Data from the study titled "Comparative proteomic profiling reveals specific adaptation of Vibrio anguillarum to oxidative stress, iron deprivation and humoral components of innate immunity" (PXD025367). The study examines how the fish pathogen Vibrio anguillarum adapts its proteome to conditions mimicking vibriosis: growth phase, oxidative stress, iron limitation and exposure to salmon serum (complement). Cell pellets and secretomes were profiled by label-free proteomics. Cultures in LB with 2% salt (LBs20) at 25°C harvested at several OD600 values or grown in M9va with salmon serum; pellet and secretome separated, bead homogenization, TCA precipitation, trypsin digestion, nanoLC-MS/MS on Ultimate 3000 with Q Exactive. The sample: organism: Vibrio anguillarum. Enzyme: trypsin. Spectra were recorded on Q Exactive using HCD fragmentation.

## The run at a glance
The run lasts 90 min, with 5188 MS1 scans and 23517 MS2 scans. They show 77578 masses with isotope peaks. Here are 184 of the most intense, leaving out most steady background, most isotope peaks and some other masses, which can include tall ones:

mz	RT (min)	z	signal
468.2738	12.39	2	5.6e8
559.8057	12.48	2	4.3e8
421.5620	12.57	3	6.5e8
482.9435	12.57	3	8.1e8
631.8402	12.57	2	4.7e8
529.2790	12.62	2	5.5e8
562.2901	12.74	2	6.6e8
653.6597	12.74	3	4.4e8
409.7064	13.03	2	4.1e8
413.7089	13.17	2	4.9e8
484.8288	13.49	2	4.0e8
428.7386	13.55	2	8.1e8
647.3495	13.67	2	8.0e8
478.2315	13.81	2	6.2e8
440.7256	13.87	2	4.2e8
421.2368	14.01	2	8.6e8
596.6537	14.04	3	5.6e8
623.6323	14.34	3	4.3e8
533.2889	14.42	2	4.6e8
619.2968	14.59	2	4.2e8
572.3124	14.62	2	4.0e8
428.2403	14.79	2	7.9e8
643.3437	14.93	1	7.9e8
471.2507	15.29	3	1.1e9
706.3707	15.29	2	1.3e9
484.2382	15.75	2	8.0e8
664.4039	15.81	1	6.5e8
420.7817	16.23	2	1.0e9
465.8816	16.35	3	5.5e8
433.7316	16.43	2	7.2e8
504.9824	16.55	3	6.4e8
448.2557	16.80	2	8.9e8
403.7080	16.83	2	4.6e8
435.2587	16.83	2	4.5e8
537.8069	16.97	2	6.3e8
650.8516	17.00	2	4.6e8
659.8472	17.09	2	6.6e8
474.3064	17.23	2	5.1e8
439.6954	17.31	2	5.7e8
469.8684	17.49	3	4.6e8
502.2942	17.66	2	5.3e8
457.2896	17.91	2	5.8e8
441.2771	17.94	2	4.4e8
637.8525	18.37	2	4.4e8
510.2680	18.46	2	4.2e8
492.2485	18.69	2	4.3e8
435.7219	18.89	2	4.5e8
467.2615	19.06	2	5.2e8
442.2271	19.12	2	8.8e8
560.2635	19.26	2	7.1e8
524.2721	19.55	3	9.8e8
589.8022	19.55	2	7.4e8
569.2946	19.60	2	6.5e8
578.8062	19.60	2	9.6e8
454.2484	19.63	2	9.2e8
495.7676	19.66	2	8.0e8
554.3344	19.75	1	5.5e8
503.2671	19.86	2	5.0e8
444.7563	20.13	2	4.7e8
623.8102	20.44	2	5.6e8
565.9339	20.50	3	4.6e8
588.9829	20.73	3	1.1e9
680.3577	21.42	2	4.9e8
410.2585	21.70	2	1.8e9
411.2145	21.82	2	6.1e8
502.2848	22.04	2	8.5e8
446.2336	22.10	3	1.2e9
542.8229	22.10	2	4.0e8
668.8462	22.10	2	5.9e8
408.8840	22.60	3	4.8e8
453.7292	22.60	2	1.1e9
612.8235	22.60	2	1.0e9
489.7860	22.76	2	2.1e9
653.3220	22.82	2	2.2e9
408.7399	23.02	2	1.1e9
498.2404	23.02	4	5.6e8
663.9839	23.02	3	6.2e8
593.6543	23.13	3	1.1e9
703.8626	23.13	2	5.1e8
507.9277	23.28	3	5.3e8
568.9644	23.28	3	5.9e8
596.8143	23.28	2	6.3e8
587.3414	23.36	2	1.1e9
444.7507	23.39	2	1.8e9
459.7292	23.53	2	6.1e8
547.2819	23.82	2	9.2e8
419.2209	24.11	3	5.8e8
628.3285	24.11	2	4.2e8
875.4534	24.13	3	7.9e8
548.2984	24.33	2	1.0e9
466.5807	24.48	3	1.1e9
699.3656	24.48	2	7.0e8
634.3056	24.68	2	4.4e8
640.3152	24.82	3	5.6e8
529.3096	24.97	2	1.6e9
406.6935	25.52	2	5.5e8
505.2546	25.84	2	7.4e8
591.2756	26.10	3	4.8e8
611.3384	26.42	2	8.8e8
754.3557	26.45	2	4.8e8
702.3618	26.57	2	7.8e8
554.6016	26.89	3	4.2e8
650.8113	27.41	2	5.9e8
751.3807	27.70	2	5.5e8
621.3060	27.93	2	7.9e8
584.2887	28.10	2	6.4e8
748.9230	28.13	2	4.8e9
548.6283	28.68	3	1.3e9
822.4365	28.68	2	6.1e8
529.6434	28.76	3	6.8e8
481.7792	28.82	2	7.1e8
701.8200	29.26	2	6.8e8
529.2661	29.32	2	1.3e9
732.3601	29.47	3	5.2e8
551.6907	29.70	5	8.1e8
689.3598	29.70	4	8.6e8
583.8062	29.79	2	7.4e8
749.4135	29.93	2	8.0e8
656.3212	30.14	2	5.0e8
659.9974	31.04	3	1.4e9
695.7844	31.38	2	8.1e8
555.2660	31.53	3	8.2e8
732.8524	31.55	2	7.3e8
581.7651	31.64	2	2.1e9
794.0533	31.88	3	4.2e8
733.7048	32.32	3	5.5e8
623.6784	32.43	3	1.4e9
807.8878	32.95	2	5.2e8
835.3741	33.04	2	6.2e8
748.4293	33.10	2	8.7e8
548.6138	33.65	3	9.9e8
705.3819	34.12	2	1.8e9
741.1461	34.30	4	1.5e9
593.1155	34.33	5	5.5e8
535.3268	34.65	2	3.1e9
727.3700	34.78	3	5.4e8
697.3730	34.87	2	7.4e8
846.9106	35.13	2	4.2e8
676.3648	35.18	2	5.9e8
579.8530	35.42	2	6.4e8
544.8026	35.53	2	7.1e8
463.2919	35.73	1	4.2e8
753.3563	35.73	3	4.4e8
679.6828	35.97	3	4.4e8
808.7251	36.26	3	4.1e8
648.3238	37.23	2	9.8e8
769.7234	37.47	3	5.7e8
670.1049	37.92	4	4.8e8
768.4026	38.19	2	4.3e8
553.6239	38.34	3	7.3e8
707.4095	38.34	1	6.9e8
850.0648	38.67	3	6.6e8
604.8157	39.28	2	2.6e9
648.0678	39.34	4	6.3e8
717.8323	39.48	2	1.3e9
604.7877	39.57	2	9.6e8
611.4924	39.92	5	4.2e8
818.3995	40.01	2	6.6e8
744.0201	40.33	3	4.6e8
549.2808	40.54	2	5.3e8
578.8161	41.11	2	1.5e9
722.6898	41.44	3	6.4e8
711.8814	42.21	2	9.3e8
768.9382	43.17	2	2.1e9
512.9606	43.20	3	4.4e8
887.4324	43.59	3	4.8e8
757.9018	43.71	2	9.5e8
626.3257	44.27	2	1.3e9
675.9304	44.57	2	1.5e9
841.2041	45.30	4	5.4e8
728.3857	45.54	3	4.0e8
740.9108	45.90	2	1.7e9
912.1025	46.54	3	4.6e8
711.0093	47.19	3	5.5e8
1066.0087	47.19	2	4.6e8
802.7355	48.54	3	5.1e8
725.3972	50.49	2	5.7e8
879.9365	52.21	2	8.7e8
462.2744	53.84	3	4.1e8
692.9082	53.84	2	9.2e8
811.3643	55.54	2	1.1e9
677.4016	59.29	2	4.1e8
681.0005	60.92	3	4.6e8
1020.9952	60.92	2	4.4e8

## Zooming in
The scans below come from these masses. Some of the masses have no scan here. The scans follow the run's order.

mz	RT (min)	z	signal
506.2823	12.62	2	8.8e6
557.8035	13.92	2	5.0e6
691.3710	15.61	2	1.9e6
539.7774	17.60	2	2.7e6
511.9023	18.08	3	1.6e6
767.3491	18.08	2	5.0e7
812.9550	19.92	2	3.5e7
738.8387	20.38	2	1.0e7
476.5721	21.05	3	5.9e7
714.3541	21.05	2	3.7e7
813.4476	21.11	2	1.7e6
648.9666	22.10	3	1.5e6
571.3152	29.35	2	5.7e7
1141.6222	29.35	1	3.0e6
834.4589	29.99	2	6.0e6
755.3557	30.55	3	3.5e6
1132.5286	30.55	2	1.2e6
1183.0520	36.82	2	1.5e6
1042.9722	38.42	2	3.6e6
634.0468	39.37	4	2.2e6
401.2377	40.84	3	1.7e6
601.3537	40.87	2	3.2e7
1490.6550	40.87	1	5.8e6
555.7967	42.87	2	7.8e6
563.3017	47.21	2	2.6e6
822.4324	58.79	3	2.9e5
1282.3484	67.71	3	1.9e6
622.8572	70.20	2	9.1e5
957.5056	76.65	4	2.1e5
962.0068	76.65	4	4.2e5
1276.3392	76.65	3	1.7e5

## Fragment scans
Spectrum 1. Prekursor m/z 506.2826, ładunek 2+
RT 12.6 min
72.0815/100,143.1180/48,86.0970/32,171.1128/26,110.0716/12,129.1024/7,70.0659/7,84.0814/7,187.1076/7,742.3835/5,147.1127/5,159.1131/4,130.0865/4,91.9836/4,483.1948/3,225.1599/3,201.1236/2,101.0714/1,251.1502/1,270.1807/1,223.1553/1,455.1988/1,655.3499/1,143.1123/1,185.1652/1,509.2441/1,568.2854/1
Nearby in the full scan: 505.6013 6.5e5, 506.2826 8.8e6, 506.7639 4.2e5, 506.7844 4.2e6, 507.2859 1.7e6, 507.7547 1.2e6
Interpreted peaks: 72.0815 Imm-V; 84.0814 Imm-K-NH3; 86.0970 Imm-L/I; 110.0716 Imm-H; 129.1024 y1-H2O; 130.0865 y1-NH3; 143.1180 a2; 147.1127 y1; 159.1131 int. VS-CO; 171.1128 b2; 187.1076 int. VS; 223.1553 int. HI-CO; 251.1502 int. HI; 270.1807 b3; 655.3499 y6; 742.3835 y7
Peptide matches:
1) GLVSGSNHIK 60%
2) anything else 40%

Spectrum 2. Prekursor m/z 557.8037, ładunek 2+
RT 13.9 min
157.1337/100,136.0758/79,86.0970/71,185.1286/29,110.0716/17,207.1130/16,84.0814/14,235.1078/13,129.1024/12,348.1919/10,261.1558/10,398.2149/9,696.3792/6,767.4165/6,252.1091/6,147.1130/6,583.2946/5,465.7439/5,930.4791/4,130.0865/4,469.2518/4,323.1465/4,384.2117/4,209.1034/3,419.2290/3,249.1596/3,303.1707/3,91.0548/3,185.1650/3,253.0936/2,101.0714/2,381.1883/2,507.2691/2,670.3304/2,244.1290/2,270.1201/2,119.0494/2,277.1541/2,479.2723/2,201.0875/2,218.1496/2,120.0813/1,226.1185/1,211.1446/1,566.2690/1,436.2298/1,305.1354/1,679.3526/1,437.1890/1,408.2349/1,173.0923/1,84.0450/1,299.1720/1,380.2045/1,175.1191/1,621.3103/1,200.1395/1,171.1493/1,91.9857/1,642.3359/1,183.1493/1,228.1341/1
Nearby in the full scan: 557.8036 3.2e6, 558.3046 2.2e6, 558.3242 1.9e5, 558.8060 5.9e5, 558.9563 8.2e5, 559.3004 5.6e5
Interpreted peaks: 84.0814 Imm-K-NH3; 86.0970 Imm-L/I; 110.0716 Imm-H; 129.1024 y1-H2O; 130.0865 y1-NH3; 136.0758 Imm-Y; 147.1130 y1; 157.1337 a2; 185.1286 b2; 200.1395 int. LN-CO; 207.1130 int. YA-CO; 209.1034 int. AH; 228.1341 int. LN; 235.1078 int. YA; 244.1290 y2-NH3; 249.1596 int. IY-CO; 252.1091 int. HN; 261.1558 y2; 277.1541 int. IY; 299.1720 int. ALN; 323.1465 int. NAH; 348.1919 b3; 380.2045 y3-H2O; 381.1883 y3-NH3; 384.2117 y7++; 398.2149 y3; 419.2290 b4; 436.2298 int. LNAH; 437.1890 int. NAHN; 465.7439 y8++; 469.2518 y4; 566.2690 y5-NH3; 583.2946 y5; 679.3526 y6-NH3; 696.3792 y6; 767.4165 y7; 930.4791 y8
Peptide matches:
1) AIYALNAHNK 99%

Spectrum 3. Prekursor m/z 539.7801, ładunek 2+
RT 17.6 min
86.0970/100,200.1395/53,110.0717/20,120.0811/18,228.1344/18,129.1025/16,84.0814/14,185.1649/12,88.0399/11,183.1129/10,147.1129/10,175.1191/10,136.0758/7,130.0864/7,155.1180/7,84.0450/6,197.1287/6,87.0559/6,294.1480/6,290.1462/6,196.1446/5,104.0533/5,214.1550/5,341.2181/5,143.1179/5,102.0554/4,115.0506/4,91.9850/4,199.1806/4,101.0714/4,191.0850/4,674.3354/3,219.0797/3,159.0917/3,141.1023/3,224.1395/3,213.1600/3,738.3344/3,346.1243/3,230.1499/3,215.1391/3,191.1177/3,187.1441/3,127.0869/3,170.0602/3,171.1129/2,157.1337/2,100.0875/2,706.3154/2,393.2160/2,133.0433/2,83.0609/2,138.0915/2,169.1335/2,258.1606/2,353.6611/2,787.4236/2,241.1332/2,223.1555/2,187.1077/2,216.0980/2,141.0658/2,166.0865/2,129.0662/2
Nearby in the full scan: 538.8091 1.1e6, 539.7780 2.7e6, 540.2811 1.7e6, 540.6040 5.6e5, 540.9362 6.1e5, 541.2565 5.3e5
Interpreted peaks: 84.0450 Imm-E-H2O; 84.0814 Imm-K-NH3; 86.0970 Imm-L/I; 87.0559 a1; 88.0399 Imm-D; 102.0554 Imm-E; 104.0533 Imm-M; 129.1025 y1-H2O; 130.0864 y1-NH3; 147.1129 y1; 187.1441 int. IT-CO; 197.1287 int. IT-H2O; 200.1395 a2; 215.1391 int. IT; 228.1344 b2; 230.1499 y2-CH4SO; 294.1480 y2; 341.2181 b3; 346.1243 int. TED; 393.2160 y3; 674.3354 y6-CH4SO; 738.3344 y6; 787.4236 y7-CH4SO
Peptide matches:
1) NLITEDVM(ox)K 90%

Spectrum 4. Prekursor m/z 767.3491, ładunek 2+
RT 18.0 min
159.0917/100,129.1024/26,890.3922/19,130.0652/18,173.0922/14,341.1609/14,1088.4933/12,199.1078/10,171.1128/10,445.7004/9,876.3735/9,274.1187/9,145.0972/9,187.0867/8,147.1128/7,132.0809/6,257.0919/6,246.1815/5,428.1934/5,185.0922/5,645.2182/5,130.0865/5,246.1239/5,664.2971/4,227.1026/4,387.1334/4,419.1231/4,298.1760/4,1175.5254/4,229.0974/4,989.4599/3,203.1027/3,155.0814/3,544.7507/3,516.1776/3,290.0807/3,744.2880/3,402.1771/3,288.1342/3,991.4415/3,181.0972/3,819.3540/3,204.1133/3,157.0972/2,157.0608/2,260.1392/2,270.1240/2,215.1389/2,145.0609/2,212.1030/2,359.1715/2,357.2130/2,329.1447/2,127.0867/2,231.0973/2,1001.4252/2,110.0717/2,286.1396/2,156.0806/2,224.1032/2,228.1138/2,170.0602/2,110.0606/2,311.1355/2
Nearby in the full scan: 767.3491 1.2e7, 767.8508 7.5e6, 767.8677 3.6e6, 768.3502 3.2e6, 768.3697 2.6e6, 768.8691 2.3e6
Interpreted peaks: 129.1024 y1-H2O; 130.0865 y1-NH3; 145.0972 a2; 147.1128 y1; 155.0814 b2-H2O; 157.0972 int. SP-CO; 159.0917 Imm-W; 171.1128 int. PT-CO; 173.0922 b2; 181.0972 int. PT-H2O; 185.0922 int. SP; 199.1078 int. PT; 227.1026 int. PE; 246.1239 int. WS-CO; 246.1815 y2; 260.1392 int. TW-CO; 270.1240 int. TW-H2O; 274.1187 int. WS; 286.1396 int. SPT; 288.1342 int. TW; 290.0807 int. EC(cam); 341.1609 b3-H2O; 357.2130 y3-H2O; 359.1715 b3; 387.1334 int. PEC(cam); 419.1231 int. EC(cam)E; 428.1934 b4-H2O; 445.7004 y7++; 516.1776 int. PEC(cam)E; 544.7507 y9++; 645.2182 int. PEC(cam)EE; 664.2971 y5; 744.2880 int. PEC(cam)EEV; 890.3922 y7; 991.4415 y8; 1088.4933 y9; 1175.5254 y10
Peptide matches:
1) ATWSPTPEC(cam)EEVK 99%

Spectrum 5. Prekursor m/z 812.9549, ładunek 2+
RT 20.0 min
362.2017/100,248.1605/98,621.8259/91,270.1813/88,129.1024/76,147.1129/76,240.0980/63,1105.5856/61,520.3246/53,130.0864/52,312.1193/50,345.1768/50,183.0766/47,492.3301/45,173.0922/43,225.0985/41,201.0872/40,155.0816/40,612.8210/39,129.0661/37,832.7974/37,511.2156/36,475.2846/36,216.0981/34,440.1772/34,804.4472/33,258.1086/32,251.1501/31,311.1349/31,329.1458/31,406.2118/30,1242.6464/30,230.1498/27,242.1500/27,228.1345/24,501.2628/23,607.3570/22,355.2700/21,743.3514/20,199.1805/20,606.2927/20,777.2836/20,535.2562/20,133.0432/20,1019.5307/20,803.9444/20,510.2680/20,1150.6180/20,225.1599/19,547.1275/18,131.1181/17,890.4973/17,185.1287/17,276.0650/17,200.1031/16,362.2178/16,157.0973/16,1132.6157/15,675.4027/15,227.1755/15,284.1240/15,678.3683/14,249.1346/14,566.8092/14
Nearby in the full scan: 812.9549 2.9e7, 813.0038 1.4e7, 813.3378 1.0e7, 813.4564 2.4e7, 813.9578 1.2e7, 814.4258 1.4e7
Interpreted peaks: 129.1024 a2; 130.0864 y1-NH3; 147.1129 y1; 157.0973 b2; 199.1805 int. LL-CO; 216.0981 int. SQ; 225.0985 int. HS; 227.1755 int. LL; 228.1345 int. IN; 230.1498 y2-H2O; 248.1605 y2; 251.1501 int. LH; 270.1813 b3; 345.1768 y3-NH3; 362.2017 y3; 475.2846 y4; 492.3301 a5; 501.2628 y9-NH3++; 510.2680 b10-H2O++; 520.3246 b5; 566.8092 b11-H2O++; 607.3570 b6; 612.8210 y11-H2O++; 621.8259 y11++; 675.4027 y6; 678.3683 y12++; 803.9444 precursor-H2O++; 804.4472 precursor-NH3++; 890.4973 y8; 1019.5307 b10-H2O; 1105.5856 y10; 1132.6157 b11-H2O; 1150.6180 b11; 1242.6464 y11
Peptide matches:
1) VGLLHSQNTSLINTK 50%
2) VGLLHSQNTSLLNTK 50%
I/L variants: identical fragment masses.
Apparently also in the isolation window: EAEQALLQC(cam)C(cam)DMEDHAEC(cam)VK/3 at m/z 812.67, with 201.0872 b2; 406.2118 y3; 535.2562 y4; 606.2927 y5; 743.3514 y6

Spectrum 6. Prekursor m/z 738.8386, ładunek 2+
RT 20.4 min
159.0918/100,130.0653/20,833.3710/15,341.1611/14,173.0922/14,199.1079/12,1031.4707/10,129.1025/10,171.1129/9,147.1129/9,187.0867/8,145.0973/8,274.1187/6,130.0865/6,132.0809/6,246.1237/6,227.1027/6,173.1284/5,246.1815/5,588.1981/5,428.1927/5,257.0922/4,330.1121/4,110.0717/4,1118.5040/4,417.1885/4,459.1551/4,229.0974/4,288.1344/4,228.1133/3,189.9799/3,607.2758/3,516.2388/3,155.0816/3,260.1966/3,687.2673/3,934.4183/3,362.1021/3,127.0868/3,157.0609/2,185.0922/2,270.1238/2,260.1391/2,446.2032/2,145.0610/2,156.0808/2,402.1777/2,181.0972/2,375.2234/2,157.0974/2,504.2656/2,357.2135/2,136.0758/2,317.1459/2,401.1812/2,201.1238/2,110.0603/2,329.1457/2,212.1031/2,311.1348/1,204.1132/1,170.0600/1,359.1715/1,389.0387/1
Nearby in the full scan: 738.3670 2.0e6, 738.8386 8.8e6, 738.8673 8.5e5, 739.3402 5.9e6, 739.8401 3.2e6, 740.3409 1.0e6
Compared with scan 4, the neutral mass is about 57.02 Da lighter. Shared peaks include that scan's b2, b3, y1 and y2. Shifted by that mass, divided by the ion's charge: that scan's y5 to 607.2758, y7 to 833.3710, y7++ to 417.1885, y8 to 934.4183, y9 to 1031.4707.
Interpreted peaks: 129.1025 y1-H2O; 130.0865 y1-NH3; 145.0973 a2; 147.1129 y1; 155.0816 b2-H2O; 157.0974 int. SP-CO; 159.0918 Imm-W; 171.1129 int. PT-CO; 173.0922 b2; 181.0972 int. PT-H2O; 185.0922 int. SP; 199.1079 int. PT; 227.1027 int. PE; 246.1237 int. WS-CO; 246.1815 y2; 260.1391 int. TW-CO; 270.1238 int. TW-H2O; 274.1187 int. WS; 288.1344 int. TW; 330.1121 int. PEC; 341.1611 b3-H2O; 357.2135 y3-H2O; 359.1715 b3; 362.1021 int. ECE; 375.2234 y3; 417.1885 y7++; 428.1927 b4-H2O; 446.2032 b4; 459.1551 int. PECE; 504.2656 y4; 516.2388 y9++; 588.1981 int. PECEE; 607.2758 y5; 687.2673 int. PECEEV; 833.3710 y7; 934.4183 y8; 1031.4707 y9; 1118.5040 y10
Peptide matches:
1) ATWSPTPECEEVK 99%

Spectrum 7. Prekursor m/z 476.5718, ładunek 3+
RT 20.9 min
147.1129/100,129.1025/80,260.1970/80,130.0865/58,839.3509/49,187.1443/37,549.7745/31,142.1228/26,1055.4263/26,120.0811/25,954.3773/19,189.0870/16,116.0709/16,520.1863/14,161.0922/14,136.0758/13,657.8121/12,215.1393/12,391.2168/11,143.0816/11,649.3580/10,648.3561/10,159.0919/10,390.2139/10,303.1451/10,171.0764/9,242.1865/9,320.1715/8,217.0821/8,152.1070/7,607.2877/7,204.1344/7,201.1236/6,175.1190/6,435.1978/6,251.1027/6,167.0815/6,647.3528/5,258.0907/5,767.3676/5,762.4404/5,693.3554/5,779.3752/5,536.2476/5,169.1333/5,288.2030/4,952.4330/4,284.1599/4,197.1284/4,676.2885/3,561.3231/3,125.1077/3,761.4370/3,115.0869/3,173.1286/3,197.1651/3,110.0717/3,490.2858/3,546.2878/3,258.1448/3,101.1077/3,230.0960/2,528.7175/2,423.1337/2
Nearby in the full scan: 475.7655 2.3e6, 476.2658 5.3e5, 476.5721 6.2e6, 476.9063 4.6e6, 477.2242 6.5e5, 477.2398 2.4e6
Interpreted peaks: 101.1077 Imm-K; 120.0811 Imm-F; 129.1025 y1-H2O; 130.0865 y1-NH3; 136.0758 Imm-Y; 147.1129 y1; 187.1443 a2; 189.0870 int. TD-CO; 197.1284 b2-H2O; 215.1393 b2; 217.0821 int. TD; 230.0960 int. PC(cam)-CO; 242.1865 y2-H2O; 258.0907 int. PC(cam); 260.1970 y2; 320.1715 int. YR; 423.1337 int. C(cam)FD; 435.1978 int. DYR; 520.1863 int. PC(cam)FD; 536.2476 int. TDYR; 549.7745 y8++; 607.2877 y9++; 657.8121 y10++; 779.3752 y6
Peptide matches:
1) ITDYRPC(cam)FDIK 99%

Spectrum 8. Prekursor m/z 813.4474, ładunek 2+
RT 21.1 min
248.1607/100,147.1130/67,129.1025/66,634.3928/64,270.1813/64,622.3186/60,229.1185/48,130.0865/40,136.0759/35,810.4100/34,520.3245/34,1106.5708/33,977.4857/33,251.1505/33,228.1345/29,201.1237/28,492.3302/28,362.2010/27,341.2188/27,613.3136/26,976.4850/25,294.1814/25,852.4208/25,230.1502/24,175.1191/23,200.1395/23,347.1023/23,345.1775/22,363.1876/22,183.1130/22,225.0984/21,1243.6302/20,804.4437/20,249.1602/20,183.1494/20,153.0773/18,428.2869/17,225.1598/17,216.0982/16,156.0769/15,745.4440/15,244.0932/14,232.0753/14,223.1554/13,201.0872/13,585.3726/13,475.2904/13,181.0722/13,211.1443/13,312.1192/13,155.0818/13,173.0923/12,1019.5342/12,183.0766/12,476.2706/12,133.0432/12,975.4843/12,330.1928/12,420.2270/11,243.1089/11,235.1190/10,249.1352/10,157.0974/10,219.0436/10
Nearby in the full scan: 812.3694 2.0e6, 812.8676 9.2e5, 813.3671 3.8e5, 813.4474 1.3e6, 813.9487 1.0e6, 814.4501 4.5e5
Interpreted peaks: 129.1025 a2; 130.0865 y1-NH3; 147.1130 y1; 157.0974 b2; 230.1502 y2-H2O; 248.1607 y2; 270.1813 b3; 345.1775 y3-H2O; 363.1876 y3; 476.2706 y4; 492.3302 a5; 520.3245 b5; 613.3136 y11-H2O++; 622.3186 y11++; 804.4437 precursor-H2O++; 1019.5342 y9; 1106.5708 y10; 1243.6302 y11
Peptide matches:
1) VGLLHSQNTSLIN(deam)TK 45%
2) VGLLHSQNTSLLN(deam)TK 45%
3) VGLLHSQ(deam)NTSLINTK 5%

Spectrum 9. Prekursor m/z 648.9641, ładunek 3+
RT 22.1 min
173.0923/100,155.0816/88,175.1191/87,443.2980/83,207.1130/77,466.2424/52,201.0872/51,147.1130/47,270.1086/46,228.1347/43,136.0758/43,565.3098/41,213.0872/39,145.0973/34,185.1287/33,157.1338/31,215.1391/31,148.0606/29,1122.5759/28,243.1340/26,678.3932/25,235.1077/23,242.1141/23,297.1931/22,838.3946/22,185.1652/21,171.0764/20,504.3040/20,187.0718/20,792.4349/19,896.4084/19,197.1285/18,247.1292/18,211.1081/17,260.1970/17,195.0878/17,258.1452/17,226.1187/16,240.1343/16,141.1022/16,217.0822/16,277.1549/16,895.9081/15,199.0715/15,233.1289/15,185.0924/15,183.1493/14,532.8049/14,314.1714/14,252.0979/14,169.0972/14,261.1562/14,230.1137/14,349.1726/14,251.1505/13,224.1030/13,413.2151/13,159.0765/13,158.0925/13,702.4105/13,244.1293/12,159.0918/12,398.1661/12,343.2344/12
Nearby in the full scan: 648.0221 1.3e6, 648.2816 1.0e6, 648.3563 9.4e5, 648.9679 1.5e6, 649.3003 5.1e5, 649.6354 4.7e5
Interpreted peaks: 155.0816 b2; 158.0925 y1-NH3; 175.1191 y1; 226.1187 int. VGS-H2O; 242.1141 a3; 244.1293 int. VGS; 252.0979 b3-H2O; 270.1086 b3; 398.1661 b5; 466.2424 y4; 565.3098 y5; 678.3932 y6; 792.4349 y7; 838.3946 y16++; 895.9081 y17++; 896.4084 y17++ isotope; 1122.5759 y10
Peptide matches:
1) GPDGAC(cam)AGHGC(cam)INLVGSFR 99%

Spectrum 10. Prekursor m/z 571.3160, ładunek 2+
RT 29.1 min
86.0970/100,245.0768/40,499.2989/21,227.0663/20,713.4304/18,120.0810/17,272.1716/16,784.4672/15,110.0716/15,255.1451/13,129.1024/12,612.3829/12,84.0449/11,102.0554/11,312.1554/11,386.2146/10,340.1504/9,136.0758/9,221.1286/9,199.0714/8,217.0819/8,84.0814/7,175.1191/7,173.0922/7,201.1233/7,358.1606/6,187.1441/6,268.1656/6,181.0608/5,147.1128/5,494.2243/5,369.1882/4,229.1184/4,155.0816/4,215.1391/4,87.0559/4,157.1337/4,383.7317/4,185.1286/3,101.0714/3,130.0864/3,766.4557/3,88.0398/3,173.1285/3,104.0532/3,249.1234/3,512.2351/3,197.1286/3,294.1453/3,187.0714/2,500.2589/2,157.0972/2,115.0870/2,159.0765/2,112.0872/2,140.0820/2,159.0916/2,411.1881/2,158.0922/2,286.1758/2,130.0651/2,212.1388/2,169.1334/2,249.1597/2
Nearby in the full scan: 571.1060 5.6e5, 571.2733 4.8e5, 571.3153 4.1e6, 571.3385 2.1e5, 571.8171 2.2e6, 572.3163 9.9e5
Interpreted peaks: 84.0449 Imm-E-H2O; 86.0970 Imm-L/I; 87.0559 Imm-N; 88.0398 Imm-D; 102.0554 a1; 112.0872 Imm-R-NH3; 155.0816 int. AT-H2O; 157.1337 int. IA-CO; 158.0922 y1-NH3; 173.0922 int. AT; 175.1191 y1; 185.1286 int. IA; 187.1441 int. TI-CO; 197.1286 int. TI-H2O; 201.1233 int. DI-CO; 215.1391 int. TI; 217.0819 a2; 227.0663 b2-H2O; 229.1184 int. DI; 245.0768 b2; 255.1451 y2-NH3; 268.1656 int. IAT-H2O; 272.1716 y2; 286.1758 int. IAT; 340.1504 b3-H2O; 358.1606 b3; 369.1882 y3-NH3; 383.7317 y7-H2O++; 386.2146 y3; 411.1881 b4-H2O; 499.2989 y4; 512.2351 b5-H2O; 612.3829 y5; 713.4304 y6; 766.4557 y7-H2O; 784.4672 y7
Peptide matches:
1) EDIATILNPR 99%

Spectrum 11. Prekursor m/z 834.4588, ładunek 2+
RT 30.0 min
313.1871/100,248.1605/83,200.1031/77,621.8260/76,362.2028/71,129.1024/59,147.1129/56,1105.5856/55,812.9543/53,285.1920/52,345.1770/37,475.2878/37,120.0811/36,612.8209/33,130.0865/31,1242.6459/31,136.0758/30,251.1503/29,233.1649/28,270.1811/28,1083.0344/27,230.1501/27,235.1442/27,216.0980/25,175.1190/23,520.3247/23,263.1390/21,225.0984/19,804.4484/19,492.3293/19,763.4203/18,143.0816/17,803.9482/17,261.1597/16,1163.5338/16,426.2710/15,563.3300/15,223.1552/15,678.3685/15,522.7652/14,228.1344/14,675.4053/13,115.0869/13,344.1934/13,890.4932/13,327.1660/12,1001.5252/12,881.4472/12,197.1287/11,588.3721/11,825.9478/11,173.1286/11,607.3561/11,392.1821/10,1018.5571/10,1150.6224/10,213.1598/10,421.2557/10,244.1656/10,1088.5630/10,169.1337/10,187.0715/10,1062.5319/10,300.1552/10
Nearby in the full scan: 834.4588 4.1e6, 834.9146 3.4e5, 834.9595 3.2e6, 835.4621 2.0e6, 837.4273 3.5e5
Interpreted peaks: 115.0869 a1; 129.1024 y1-H2O; 130.0865 y1-NH3; 143.0816 b1; 147.1129 y1; 200.1031 b2; 216.0980 int. SQ; 223.1552 int. LH-CO; 225.0984 int. HS; 228.1344 int. IN; 230.1501 y2-H2O; 248.1605 y2; 251.1503 int. LH; 285.1920 a3; 313.1871 b3; 344.1934 y3-H2O; 345.1770 y3-NH3; 362.2028 y3; 421.2557 int. GLLH; 426.2710 b4; 475.2878 y4; 563.3300 b5; 588.3721 y5; 612.8209 y11-H2O++; 621.8260 y11++; 675.4053 y6; 678.3685 y12++; 763.4203 y14++; 825.9478 precursor-NH3++; 890.4932 y8; 1001.5252 y9-NH3; 1018.5571 y9; 1062.5319 b10-H2O; 1088.5630 y10-NH3; 1105.5856 y10; 1242.6459 y11
Peptide matches:
1) (carb)-VGLLHSQNTSLINTK 45%
2) (carb)-VGLLHSQNTSLLNTK 45%
I/L variants: identical fragment masses.

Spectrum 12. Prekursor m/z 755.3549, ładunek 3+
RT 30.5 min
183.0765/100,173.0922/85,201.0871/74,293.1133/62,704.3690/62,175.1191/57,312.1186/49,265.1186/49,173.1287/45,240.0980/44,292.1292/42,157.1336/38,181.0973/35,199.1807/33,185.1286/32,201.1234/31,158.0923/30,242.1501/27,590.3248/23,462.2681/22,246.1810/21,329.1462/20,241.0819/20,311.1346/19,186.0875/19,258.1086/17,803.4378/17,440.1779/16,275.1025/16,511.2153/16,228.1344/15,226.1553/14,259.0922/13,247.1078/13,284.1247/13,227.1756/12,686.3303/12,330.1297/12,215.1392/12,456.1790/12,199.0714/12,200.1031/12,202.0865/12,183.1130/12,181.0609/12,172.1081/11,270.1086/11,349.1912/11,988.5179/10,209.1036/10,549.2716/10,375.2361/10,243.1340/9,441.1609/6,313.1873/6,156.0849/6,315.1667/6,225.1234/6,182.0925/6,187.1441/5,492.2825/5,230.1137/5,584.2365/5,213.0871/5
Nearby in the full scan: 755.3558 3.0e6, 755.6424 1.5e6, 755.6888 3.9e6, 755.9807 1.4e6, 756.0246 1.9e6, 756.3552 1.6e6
Interpreted peaks: 158.0923 y1-NH3; 175.1191 y1; 265.1186 a2; 275.1025 b2-H2O; 293.1133 b2; 312.1186 int. EAE-H2O; 315.1667 int. SLN; 330.1297 int. EAE; 375.2361 y3; 456.1790 b3; 462.2681 y4; 584.2365 b4; 590.3248 y6; 704.3690 y7; 803.4378 y8; 988.5179 y10
Peptide matches:
1) YEYQYEAESLNAVNGASSLR 99%

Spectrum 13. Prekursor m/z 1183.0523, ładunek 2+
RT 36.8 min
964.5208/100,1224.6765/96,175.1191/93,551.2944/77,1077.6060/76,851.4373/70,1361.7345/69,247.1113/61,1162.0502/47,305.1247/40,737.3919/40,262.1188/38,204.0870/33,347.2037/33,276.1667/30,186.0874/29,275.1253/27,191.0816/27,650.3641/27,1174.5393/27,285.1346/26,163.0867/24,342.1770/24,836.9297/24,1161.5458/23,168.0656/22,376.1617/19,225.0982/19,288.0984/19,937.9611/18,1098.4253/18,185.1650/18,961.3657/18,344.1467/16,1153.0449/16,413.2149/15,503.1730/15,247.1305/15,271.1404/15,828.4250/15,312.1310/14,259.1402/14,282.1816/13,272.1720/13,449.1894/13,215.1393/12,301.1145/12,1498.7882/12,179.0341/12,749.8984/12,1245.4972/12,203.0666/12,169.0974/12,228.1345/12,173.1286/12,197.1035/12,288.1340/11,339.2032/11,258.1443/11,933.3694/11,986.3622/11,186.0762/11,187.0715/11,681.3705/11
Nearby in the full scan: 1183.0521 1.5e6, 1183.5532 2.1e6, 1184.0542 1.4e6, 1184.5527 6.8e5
Interpreted peaks: 163.0867 a1; 175.1191 y1; 186.0874 int. NA; 187.0715 int. AD; 191.0816 b1; 197.1035 int. SH-CO; 203.0666 int. DS; 225.0982 int. SH; 228.1345 int. LN; 247.1305 int. HH-CO; 259.1402 y2-NH3; 275.1253 int. HH; 276.1667 y2; 285.1346 int. HF; 288.0984 b2-NH3; 301.1145 int. NAD; 305.1247 b2; 312.1310 int. SSH; 347.2037 y3; 376.1617 b3; 449.1894 int. SSHH; 551.2944 y5; 650.3641 y6; 681.3705 y12++; 737.3919 y7; 749.8984 y13++; 828.4250 y15-NH3++; 836.9297 y15++; 851.4373 y8; 937.9611 y17++; 964.5208 y9; 986.3622 b9-H2O; 1077.6060 y10; 1174.5393 precursor-NH3++; 1224.6765 y11; 1361.7345 y12; 1498.7882 y13
Peptide matches:
1) (carb)-FNADSDSSHHFILNSVGFATR 80%
2) anything else 20%

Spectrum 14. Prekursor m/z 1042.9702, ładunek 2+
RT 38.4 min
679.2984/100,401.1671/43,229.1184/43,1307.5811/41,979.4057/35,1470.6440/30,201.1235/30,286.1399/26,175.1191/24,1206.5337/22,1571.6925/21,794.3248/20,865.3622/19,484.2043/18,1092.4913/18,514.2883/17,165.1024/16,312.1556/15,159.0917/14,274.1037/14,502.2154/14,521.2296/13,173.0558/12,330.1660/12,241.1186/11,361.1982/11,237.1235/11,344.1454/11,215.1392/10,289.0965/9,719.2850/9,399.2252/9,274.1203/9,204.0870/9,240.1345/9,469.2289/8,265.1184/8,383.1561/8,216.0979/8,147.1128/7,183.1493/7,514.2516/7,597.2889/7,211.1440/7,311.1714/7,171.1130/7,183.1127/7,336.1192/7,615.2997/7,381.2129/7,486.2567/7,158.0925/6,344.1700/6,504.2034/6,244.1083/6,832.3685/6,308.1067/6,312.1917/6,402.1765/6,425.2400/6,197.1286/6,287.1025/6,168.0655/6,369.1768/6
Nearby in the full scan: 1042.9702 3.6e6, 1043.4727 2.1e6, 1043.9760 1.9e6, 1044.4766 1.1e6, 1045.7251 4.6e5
Interpreted peaks: 158.0925 y1-NH3; 159.0917 Imm-W; 173.0558 b2; 175.1191 y1; 197.1286 int. LT-H2O; 201.1235 int. DL-CO; 215.1392 int. LT; 216.0979 int. TN; 229.1184 int. DL; 237.1235 int. TY-CO; 265.1184 int. TY; 274.1037 int. DGT; 286.1399 b3; 312.1556 int. DLT-H2O; 330.1660 int. DLT; 344.1454 int. DLD; 344.1700 y2-NH3; 361.1982 y2; 383.1561 b4-H2O; 401.1671 b4; 486.2567 a5; 504.2034 y3-NH3; 514.2516 b5; 521.2296 y3; 597.2889 b6-H2O; 615.2997 b6; 679.2984 y5; 794.3248 y6; 865.3622 y7; 979.4057 y8; 1092.4913 y9; 1206.5337 y10; 1307.5811 y11; 1470.6440 y12; 1571.6925 y13
Peptide matches:
1) GDLDLTYTNLNADGTC(cam)WR 99%

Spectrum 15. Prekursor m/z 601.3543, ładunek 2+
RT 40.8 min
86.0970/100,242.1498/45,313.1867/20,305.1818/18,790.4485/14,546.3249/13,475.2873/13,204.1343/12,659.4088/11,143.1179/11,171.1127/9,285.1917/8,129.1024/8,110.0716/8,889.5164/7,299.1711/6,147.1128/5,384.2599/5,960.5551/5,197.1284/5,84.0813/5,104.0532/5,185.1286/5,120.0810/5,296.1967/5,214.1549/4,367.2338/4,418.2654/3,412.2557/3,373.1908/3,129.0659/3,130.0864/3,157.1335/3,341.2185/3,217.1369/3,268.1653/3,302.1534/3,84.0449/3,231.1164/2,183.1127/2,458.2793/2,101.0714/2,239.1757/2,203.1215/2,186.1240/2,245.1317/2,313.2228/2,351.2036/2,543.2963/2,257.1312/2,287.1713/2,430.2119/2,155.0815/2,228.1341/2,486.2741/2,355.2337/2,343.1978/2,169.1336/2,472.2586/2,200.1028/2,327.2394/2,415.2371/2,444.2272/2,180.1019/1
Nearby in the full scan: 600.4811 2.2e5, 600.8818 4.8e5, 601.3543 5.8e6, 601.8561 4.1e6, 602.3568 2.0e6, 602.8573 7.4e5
Interpreted peaks: 84.0813 Imm-K-NH3; 86.0970 Imm-L/I; 101.0714 a2; 104.0532 Imm-M; 129.0659 b2; 129.1024 y1-H2O; 130.0864 y1-NH3; 143.1179 int. GI-CO; 147.1128 y1; 157.1335 int. IA-CO; 171.1127 int. GI; 185.1286 int. IA; 186.1240 y2-H2O; 203.1215 int. VM-CO; 204.1343 y2; 214.1549 a3; 217.1369 int. ML-CO; 231.1164 int. VM; 242.1498 b3; 245.1317 int. ML; 285.1917 a4; 287.1713 y3-H2O; 302.1534 int. AVM; 305.1818 y3; 313.1867 b4; 341.2185 int. GIAV; 343.1978 int. AGLT; 355.2337 int. LAGL; 373.1908 int. MLAG; 384.2599 a5; 412.2557 b5; 415.2371 int. IAVM; 418.2654 y4; 475.2873 y5; 543.2963 b6; 546.3249 y6; 659.4088 y7; 790.4485 y8; 889.5164 y9; 960.5551 y10
Peptide matches:
1) AGIAVMLAGLTGK 99%

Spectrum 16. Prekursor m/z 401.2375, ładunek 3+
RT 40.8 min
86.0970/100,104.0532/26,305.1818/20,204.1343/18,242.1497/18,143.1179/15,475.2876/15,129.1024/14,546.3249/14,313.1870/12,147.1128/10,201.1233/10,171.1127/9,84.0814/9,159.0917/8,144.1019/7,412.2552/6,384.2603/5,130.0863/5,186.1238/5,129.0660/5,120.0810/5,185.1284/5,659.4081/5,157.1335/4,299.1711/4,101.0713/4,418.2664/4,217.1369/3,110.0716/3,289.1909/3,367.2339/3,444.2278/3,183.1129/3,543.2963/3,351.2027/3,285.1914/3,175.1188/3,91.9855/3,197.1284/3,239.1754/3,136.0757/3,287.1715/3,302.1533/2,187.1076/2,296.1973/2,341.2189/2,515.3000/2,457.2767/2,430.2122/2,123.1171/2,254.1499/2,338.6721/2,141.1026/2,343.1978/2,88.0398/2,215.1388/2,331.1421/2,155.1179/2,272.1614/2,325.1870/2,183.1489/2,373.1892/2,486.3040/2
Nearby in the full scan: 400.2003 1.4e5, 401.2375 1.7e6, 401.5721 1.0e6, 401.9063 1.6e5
The same neutral mass as scan 15, at another charge and at about the same time. Shared peaks include that scan's b6, y1, y2, y3, y4, y5, y6 and y7.
Interpreted peaks: 84.0814 Imm-K-NH3; 86.0970 Imm-L/I; 101.0713 a2; 104.0532 Imm-M; 129.0660 b2; 129.1024 y1-H2O; 130.0863 y1-NH3; 143.1179 int. GI-CO; 147.1128 y1; 157.1335 int. IA-CO; 171.1127 int. GI; 185.1284 int. IA; 186.1238 y2-H2O; 187.1076 y2-NH3; 197.1284 int. LT-H2O; 201.1233 y4-NH3++; 204.1343 y2; 215.1388 int. LT; 242.1497 b3; 254.1499 int. GLT-H2O; 272.1614 int. GLT; 285.1914 a4; 287.1715 y3-H2O; 302.1533 int. AVM; 305.1818 y3; 313.1870 b4; 341.2189 int. GIAV; 343.1978 int. AGLT; 373.1892 int. MLAG; 384.2603 a5; 412.2552 b5; 418.2664 y4; 457.2767 y5-H2O; 475.2876 y5; 515.3000 a6; 543.2963 b6; 546.3249 y6; 659.4081 y7
Peptide matches:
1) AGIAVMLAGLTGK 99%

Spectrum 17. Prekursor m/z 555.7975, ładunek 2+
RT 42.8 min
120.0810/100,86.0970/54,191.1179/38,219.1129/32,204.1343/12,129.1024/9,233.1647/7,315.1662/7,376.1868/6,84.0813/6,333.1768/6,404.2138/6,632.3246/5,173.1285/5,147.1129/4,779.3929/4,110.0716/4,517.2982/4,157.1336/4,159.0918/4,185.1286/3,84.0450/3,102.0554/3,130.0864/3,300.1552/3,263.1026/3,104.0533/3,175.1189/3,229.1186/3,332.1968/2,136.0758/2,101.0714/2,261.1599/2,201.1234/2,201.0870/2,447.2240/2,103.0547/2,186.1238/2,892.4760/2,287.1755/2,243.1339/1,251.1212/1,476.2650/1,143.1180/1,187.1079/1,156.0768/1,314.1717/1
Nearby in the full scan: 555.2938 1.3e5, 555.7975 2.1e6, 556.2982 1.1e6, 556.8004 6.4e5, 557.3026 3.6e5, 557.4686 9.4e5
Interpreted peaks: 84.0450 Imm-E-H2O; 84.0813 Imm-K-NH3; 86.0970 Imm-L/I; 102.0554 Imm-E; 120.0810 Imm-F; 129.1024 y1-H2O; 130.0864 y1-NH3; 147.1129 y1; 157.1336 int. AL-CO; 185.1286 int. AL; 186.1238 y2-H2O; 187.1079 y2-NH3; 191.1179 a2; 201.0870 int. AE; 201.1234 int. DL-CO; 204.1343 y2; 219.1129 b2; 229.1186 int. DL; 233.1647 int. LF-CO; 261.1599 int. LF; 263.1026 int. FD; 300.1552 int. DLA; 314.1717 int. LAE; 315.1662 y3-H2O; 332.1968 b3; 333.1768 y3; 376.1868 int. LFD; 404.2138 y4; 447.2240 int. ALFD; 517.2982 y5; 632.3246 y6; 779.3929 y7; 892.4760 y8
Peptide matches:
1) FALFDLAEGK 99%

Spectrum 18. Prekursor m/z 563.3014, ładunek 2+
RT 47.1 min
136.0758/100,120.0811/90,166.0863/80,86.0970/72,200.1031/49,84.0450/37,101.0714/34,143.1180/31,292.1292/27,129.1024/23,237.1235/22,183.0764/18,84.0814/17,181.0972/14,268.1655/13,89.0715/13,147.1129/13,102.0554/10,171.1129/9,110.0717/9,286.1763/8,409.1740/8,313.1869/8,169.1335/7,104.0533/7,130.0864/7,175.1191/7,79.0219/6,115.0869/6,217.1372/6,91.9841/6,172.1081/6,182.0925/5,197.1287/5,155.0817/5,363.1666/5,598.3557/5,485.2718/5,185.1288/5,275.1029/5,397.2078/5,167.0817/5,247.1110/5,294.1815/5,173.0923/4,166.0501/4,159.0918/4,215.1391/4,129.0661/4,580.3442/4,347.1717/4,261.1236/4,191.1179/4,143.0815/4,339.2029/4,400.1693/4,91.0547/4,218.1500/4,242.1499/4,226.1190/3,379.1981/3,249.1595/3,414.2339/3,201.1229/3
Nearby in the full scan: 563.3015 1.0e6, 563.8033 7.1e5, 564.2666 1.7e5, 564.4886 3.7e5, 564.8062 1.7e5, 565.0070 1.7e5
Interpreted peaks: 84.0450 Imm-Q-NH3; 86.0970 Imm-L/I; 101.0714 Imm-Q; 120.0811 Imm-F; 136.0758 Imm-Y; 155.0817 int. TA-H2O; 166.0863 y1; 172.1081 a2; 173.0923 int. TA; 182.0925 b2-H2O; 183.0764 b2-NH3; 185.1288 int. AL; 197.1287 int. LT-H2O; 200.1031 b2; 215.1391 int. LT; 237.1235 y2; 242.1499 int. QL; 268.1655 int. LTA-H2O; 286.1763 int. LTA; 292.1292 int. YQ; 313.1869 b3; 347.1717 y3-H2O; 363.1666 int. YQA; 397.2078 b4-NH3; 414.2339 b4; 485.2718 b5; 580.3442 b6-H2O; 598.3557 b6
Peptide matches:
1) AQLTALYQAF 99%

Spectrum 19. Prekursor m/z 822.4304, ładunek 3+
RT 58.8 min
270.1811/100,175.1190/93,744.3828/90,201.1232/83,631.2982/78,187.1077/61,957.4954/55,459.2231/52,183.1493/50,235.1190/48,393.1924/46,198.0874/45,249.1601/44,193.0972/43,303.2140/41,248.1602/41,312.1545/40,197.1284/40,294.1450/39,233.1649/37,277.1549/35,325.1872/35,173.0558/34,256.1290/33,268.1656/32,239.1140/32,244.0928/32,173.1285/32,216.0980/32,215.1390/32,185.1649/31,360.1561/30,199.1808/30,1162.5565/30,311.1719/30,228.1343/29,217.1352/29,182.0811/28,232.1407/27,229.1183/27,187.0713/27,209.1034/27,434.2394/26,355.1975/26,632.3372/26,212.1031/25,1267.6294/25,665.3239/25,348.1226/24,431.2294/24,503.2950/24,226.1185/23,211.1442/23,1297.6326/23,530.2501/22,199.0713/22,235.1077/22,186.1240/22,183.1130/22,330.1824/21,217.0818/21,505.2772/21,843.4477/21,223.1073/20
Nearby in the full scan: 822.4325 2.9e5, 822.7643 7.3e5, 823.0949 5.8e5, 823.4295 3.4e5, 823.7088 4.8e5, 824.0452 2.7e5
Interpreted peaks: 175.1190 y1; 226.1185 b2; 303.2140 y2; 503.2950 y4; 632.3372 y5; 1162.5565 y11
Peptide matches:
1) QPIFVSVSVLTEGGGEMVEAEKR isolated at M+3 75%
2) anything else 25%

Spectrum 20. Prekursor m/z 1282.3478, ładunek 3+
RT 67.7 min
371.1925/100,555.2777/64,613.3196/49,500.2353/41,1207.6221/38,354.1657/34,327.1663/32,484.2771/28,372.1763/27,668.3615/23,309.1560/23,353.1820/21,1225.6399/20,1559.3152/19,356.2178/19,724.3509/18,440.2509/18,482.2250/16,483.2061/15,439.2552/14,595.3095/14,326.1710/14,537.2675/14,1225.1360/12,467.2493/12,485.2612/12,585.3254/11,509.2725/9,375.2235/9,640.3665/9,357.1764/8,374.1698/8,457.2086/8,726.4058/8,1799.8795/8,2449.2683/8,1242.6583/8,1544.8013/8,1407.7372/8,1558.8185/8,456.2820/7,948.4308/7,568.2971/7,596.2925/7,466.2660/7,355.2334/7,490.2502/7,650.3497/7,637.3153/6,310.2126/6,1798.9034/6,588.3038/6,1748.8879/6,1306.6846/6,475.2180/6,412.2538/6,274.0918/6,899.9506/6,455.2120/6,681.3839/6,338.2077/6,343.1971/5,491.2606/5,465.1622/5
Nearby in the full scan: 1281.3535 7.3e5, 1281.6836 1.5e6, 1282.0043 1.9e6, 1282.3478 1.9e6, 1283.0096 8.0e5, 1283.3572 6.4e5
Interpreted peaks: 309.1560 int. PTQ-H2O; 326.1710 int. DIP; 327.1663 int. PTQ; 338.2077 int. IEI-H2O; 343.1971 a3; 353.1820 b3-H2O; 354.1657 b3-NH3; 356.2178 int. IEI; 357.1764 int. QLD; 371.1925 b3; 372.1763 int. EIE; 374.1698 int. PEF; 375.2235 y3; 439.2552 int. LDIP; 440.2509 int. IPTQ; 455.2120 int. DIPE; 456.2820 a4; 465.1622 int. SFDD; 466.2660 b4-H2O; 467.2493 b4-NH3; 475.2180 int. PEFT; 484.2771 b4; 485.2612 int. EIEI; 490.2502 y4; 500.2353 int. QEIE; 555.2777 int. PTQLD; 585.3254 a5; 588.3038 int. PEFTI; 595.3095 b5-H2O; 596.2925 b5-NH3; 613.3196 b5; 637.3153 y5; 668.3615 int. PTQLDI; 724.3509 y6; 726.4058 b6; 1207.6221 y11; 1225.1360 y22++; 1225.6399 y22++ isotope; 1306.6846 y12; 1407.7372 y13; 1544.8013 y14; 1558.8185 y28++; 1559.3152 y28++ isotope; 1748.8879 y16; 2449.2683 y22
Peptide matches:
1) IQEIEIPTQLDIPEFTILGFHTVPATTISFDDIK isolated at M+3 85%
2) anything else 15%

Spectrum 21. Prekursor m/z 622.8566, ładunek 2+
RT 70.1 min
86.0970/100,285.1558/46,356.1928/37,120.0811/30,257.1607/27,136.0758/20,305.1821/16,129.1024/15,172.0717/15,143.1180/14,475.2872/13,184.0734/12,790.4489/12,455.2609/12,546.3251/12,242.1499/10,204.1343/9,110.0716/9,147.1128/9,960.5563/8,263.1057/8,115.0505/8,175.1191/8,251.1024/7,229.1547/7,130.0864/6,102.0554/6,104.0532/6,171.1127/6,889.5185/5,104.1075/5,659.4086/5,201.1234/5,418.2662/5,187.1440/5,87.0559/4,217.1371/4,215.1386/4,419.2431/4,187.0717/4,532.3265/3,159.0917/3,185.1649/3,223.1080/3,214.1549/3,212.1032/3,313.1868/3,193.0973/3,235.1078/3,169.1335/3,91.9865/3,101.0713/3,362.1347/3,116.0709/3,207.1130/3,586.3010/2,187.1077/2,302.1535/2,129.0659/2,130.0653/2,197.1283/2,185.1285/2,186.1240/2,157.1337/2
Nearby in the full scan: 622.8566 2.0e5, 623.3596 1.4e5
Compared with scan 15, this peptide measures about 43.00 Da heavier. The peaks in common include that scan's y3, y4, y5, y6, y7, y8, y9 and y10. Shifted by that mass: that scan's b2 to 172.0717, b3 to 285.1558, b4 to 356.1928, b5 to 455.2609, b6 to 586.3010.
Interpreted peaks: 86.0970 Imm-L/I; 87.0559 a1; 101.0713 int. AG-CO; 104.0532 Imm-M; 115.0505 b1; 129.0659 int. AG; 129.1024 y1-H2O; 130.0864 y1-NH3; 143.1180 int. GI-CO; 147.1128 y1; 157.1337 int. IA-CO; 171.1127 int. GI; 172.0717 b2; 185.1285 int. IA; 186.1240 y2-H2O; 187.1077 y2-NH3; 187.1440 int. LT-CO; 197.1283 int. LT-H2O; 204.1343 y2; 215.1386 int. LT; 242.1499 int. GIA; 257.1607 a3; 285.1558 b3; 302.1535 int. AVM; 305.1821 y3; 356.1928 b4; 418.2662 y4; 455.2609 b5; 475.2872 y5; 546.3251 y6; 586.3010 b6; 659.4086 y7; 790.4489 y8; 889.5185 y9; 960.5563 y10
Peptide matches:
1) (carb)-AGIAVMLAGLTGK 90%

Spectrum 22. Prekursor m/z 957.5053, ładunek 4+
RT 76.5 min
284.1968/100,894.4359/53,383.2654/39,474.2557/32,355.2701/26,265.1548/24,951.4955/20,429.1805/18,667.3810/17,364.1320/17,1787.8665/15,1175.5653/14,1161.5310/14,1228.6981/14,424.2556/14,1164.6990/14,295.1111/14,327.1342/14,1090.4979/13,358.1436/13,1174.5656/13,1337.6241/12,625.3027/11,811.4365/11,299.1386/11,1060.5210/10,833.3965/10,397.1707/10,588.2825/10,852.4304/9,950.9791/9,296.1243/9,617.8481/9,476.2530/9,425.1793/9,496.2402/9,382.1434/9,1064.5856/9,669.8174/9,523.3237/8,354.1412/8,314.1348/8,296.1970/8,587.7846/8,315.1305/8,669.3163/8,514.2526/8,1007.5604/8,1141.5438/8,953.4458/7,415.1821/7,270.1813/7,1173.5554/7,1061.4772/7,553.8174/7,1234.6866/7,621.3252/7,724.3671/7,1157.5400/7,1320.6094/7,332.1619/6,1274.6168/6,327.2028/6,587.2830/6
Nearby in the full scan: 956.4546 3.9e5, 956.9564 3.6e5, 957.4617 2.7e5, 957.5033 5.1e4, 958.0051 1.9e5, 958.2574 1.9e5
Interpreted peaks: 270.1813 int. AVV; 284.1968 b3; 296.1243 int. PSE-H2O; 296.1970 int. VVP; 314.1348 int. PSE; 327.2028 int. VVQ; 332.1619 int. SML; 355.2701 a4; 358.1436 int. PEM; 364.1320 int. YSM-H2O; 382.1434 int. YSM; 383.2654 b4; 415.1821 int. PSET; 424.2556 int. PVVQ; 429.1805 int. PEMA; 474.2557 y4; 514.2526 int. PSETV; 523.3237 int. PVVQV; 621.3252 y5; 625.3027 int. PEMAPV; 811.4365 b8; 894.4359 y16++; 950.9791 y17++; 953.4458 y8; 1007.5604 b10; 1090.4979 y9; 1141.5438 y20++; 1161.5310 y10; 1234.6866 b12; 1274.6168 y11; 1787.8665 y16
Peptide matches:
1) LAVVPEMAPVVQVLVYSMLPSETVIAHSMNFPTEK 90%

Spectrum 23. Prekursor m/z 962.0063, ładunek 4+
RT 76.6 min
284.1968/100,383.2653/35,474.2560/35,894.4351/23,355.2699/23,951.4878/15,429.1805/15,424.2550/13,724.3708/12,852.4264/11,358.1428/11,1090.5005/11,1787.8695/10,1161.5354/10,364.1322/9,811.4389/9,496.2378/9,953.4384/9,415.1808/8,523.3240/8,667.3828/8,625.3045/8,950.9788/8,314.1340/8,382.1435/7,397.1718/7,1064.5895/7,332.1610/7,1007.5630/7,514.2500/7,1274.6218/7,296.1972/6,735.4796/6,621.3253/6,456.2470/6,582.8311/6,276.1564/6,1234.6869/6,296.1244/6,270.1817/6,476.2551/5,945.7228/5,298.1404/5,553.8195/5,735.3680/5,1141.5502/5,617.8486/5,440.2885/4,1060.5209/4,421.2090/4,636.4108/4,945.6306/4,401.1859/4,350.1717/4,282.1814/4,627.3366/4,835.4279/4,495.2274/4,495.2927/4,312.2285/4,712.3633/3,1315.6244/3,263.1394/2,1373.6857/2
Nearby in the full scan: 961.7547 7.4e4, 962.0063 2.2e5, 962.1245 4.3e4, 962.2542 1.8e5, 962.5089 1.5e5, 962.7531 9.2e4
Interpreted peaks: 263.1394 int. VY; 270.1817 int. AVV; 276.1564 y2; 284.1968 b3; 296.1244 int. PSE-H2O; 296.1972 int. VVP; 312.2285 int. VLV; 314.1340 int. PSE; 332.1610 int. VYS-H2O; 350.1717 int. VYS; 355.2699 a4; 358.1428 int. PEM; 383.2653 b4; 415.1808 int. PSET; 424.2550 int. PVVQ; 429.1805 int. PEMA; 440.2885 int. VQVL; 456.2470 y4-H2O; 474.2560 y4; 514.2500 int. PSETV; 523.3240 int. PVVQV; 621.3253 y5; 625.3045 int. PEMAPV; 627.3366 int. PSETVI; 636.4108 int. PVVQVL; 735.3680 y6; 811.4389 b8; 894.4351 y16++; 950.9788 y17++; 951.4878 y17++ isotope; 953.4384 y8; 1007.5630 b10; 1090.5005 y9; 1161.5354 y10; 1234.6869 b12; 1274.6218 y11; 1373.6857 y12; 1787.8695 y16
Peptide matches:
1) LAVVPEMAPVVQVLVYSM(ox)LPSETVIAHSMNFPTEK isolated at M+2 90%

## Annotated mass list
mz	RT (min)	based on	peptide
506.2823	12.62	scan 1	GLVSGSNHIK (uncertain)
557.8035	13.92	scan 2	AIYALNAHNK
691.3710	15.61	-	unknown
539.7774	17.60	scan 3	NLITEDVM(ox)K
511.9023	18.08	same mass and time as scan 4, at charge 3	ATWSPTPEC(cam)EEVK
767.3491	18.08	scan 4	ATWSPTPEC(cam)EEVK
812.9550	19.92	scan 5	VGLLHSQNTSLINTK (I or L uncertain)
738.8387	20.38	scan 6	ATWSPTPECEEVK
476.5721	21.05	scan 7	ITDYRPC(cam)FDIK
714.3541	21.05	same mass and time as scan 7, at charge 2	ITDYRPC(cam)FDIK
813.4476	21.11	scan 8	VGLLHSQNTSLIN(deam)TK (site uncertain)
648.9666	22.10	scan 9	GPDGAC(cam)AGHGC(cam)INLVGSFR
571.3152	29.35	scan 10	EDIATILNPR
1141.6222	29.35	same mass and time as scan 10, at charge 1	EDIATILNPR
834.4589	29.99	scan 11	(carb)-VGLLHSQNTSLINTK (I or L uncertain)
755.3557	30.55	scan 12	YEYQYEAESLNAVNGASSLR
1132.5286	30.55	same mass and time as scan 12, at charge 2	YEYQYEAESLNAVNGASSLR
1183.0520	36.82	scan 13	(carb)-FNADSDSSHHFILNSVGFATR (uncertain)
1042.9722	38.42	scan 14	GDLDLTYTNLNADGTC(cam)WR
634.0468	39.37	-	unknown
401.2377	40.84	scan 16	AGIAVMLAGLTGK
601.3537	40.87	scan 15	AGIAVMLAGLTGK
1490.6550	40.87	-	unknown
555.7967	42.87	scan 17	FALFDLAEGK
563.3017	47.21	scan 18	AQLTALYQAF
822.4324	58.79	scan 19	QPIFVSVSVLTEGGGEMVEAEKR isolated at M+3 (uncertain)
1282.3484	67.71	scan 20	IQEIEIPTQLDIPEFTILGFHTVPATTISFDDIK isolated at M+3
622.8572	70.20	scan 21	(carb)-AGIAVMLAGLTGK
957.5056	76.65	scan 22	LAVVPEMAPVVQVLVYSMLPSETVIAHSMNFPTEK
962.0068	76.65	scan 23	LAVVPEMAPVVQVLVYSM(ox)LPSETVIAHSMNFPTEK isolated at M+2
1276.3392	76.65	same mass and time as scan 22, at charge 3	LAVVPEMAPVVQVLVYSMLPSETVIAHSMNFPTEK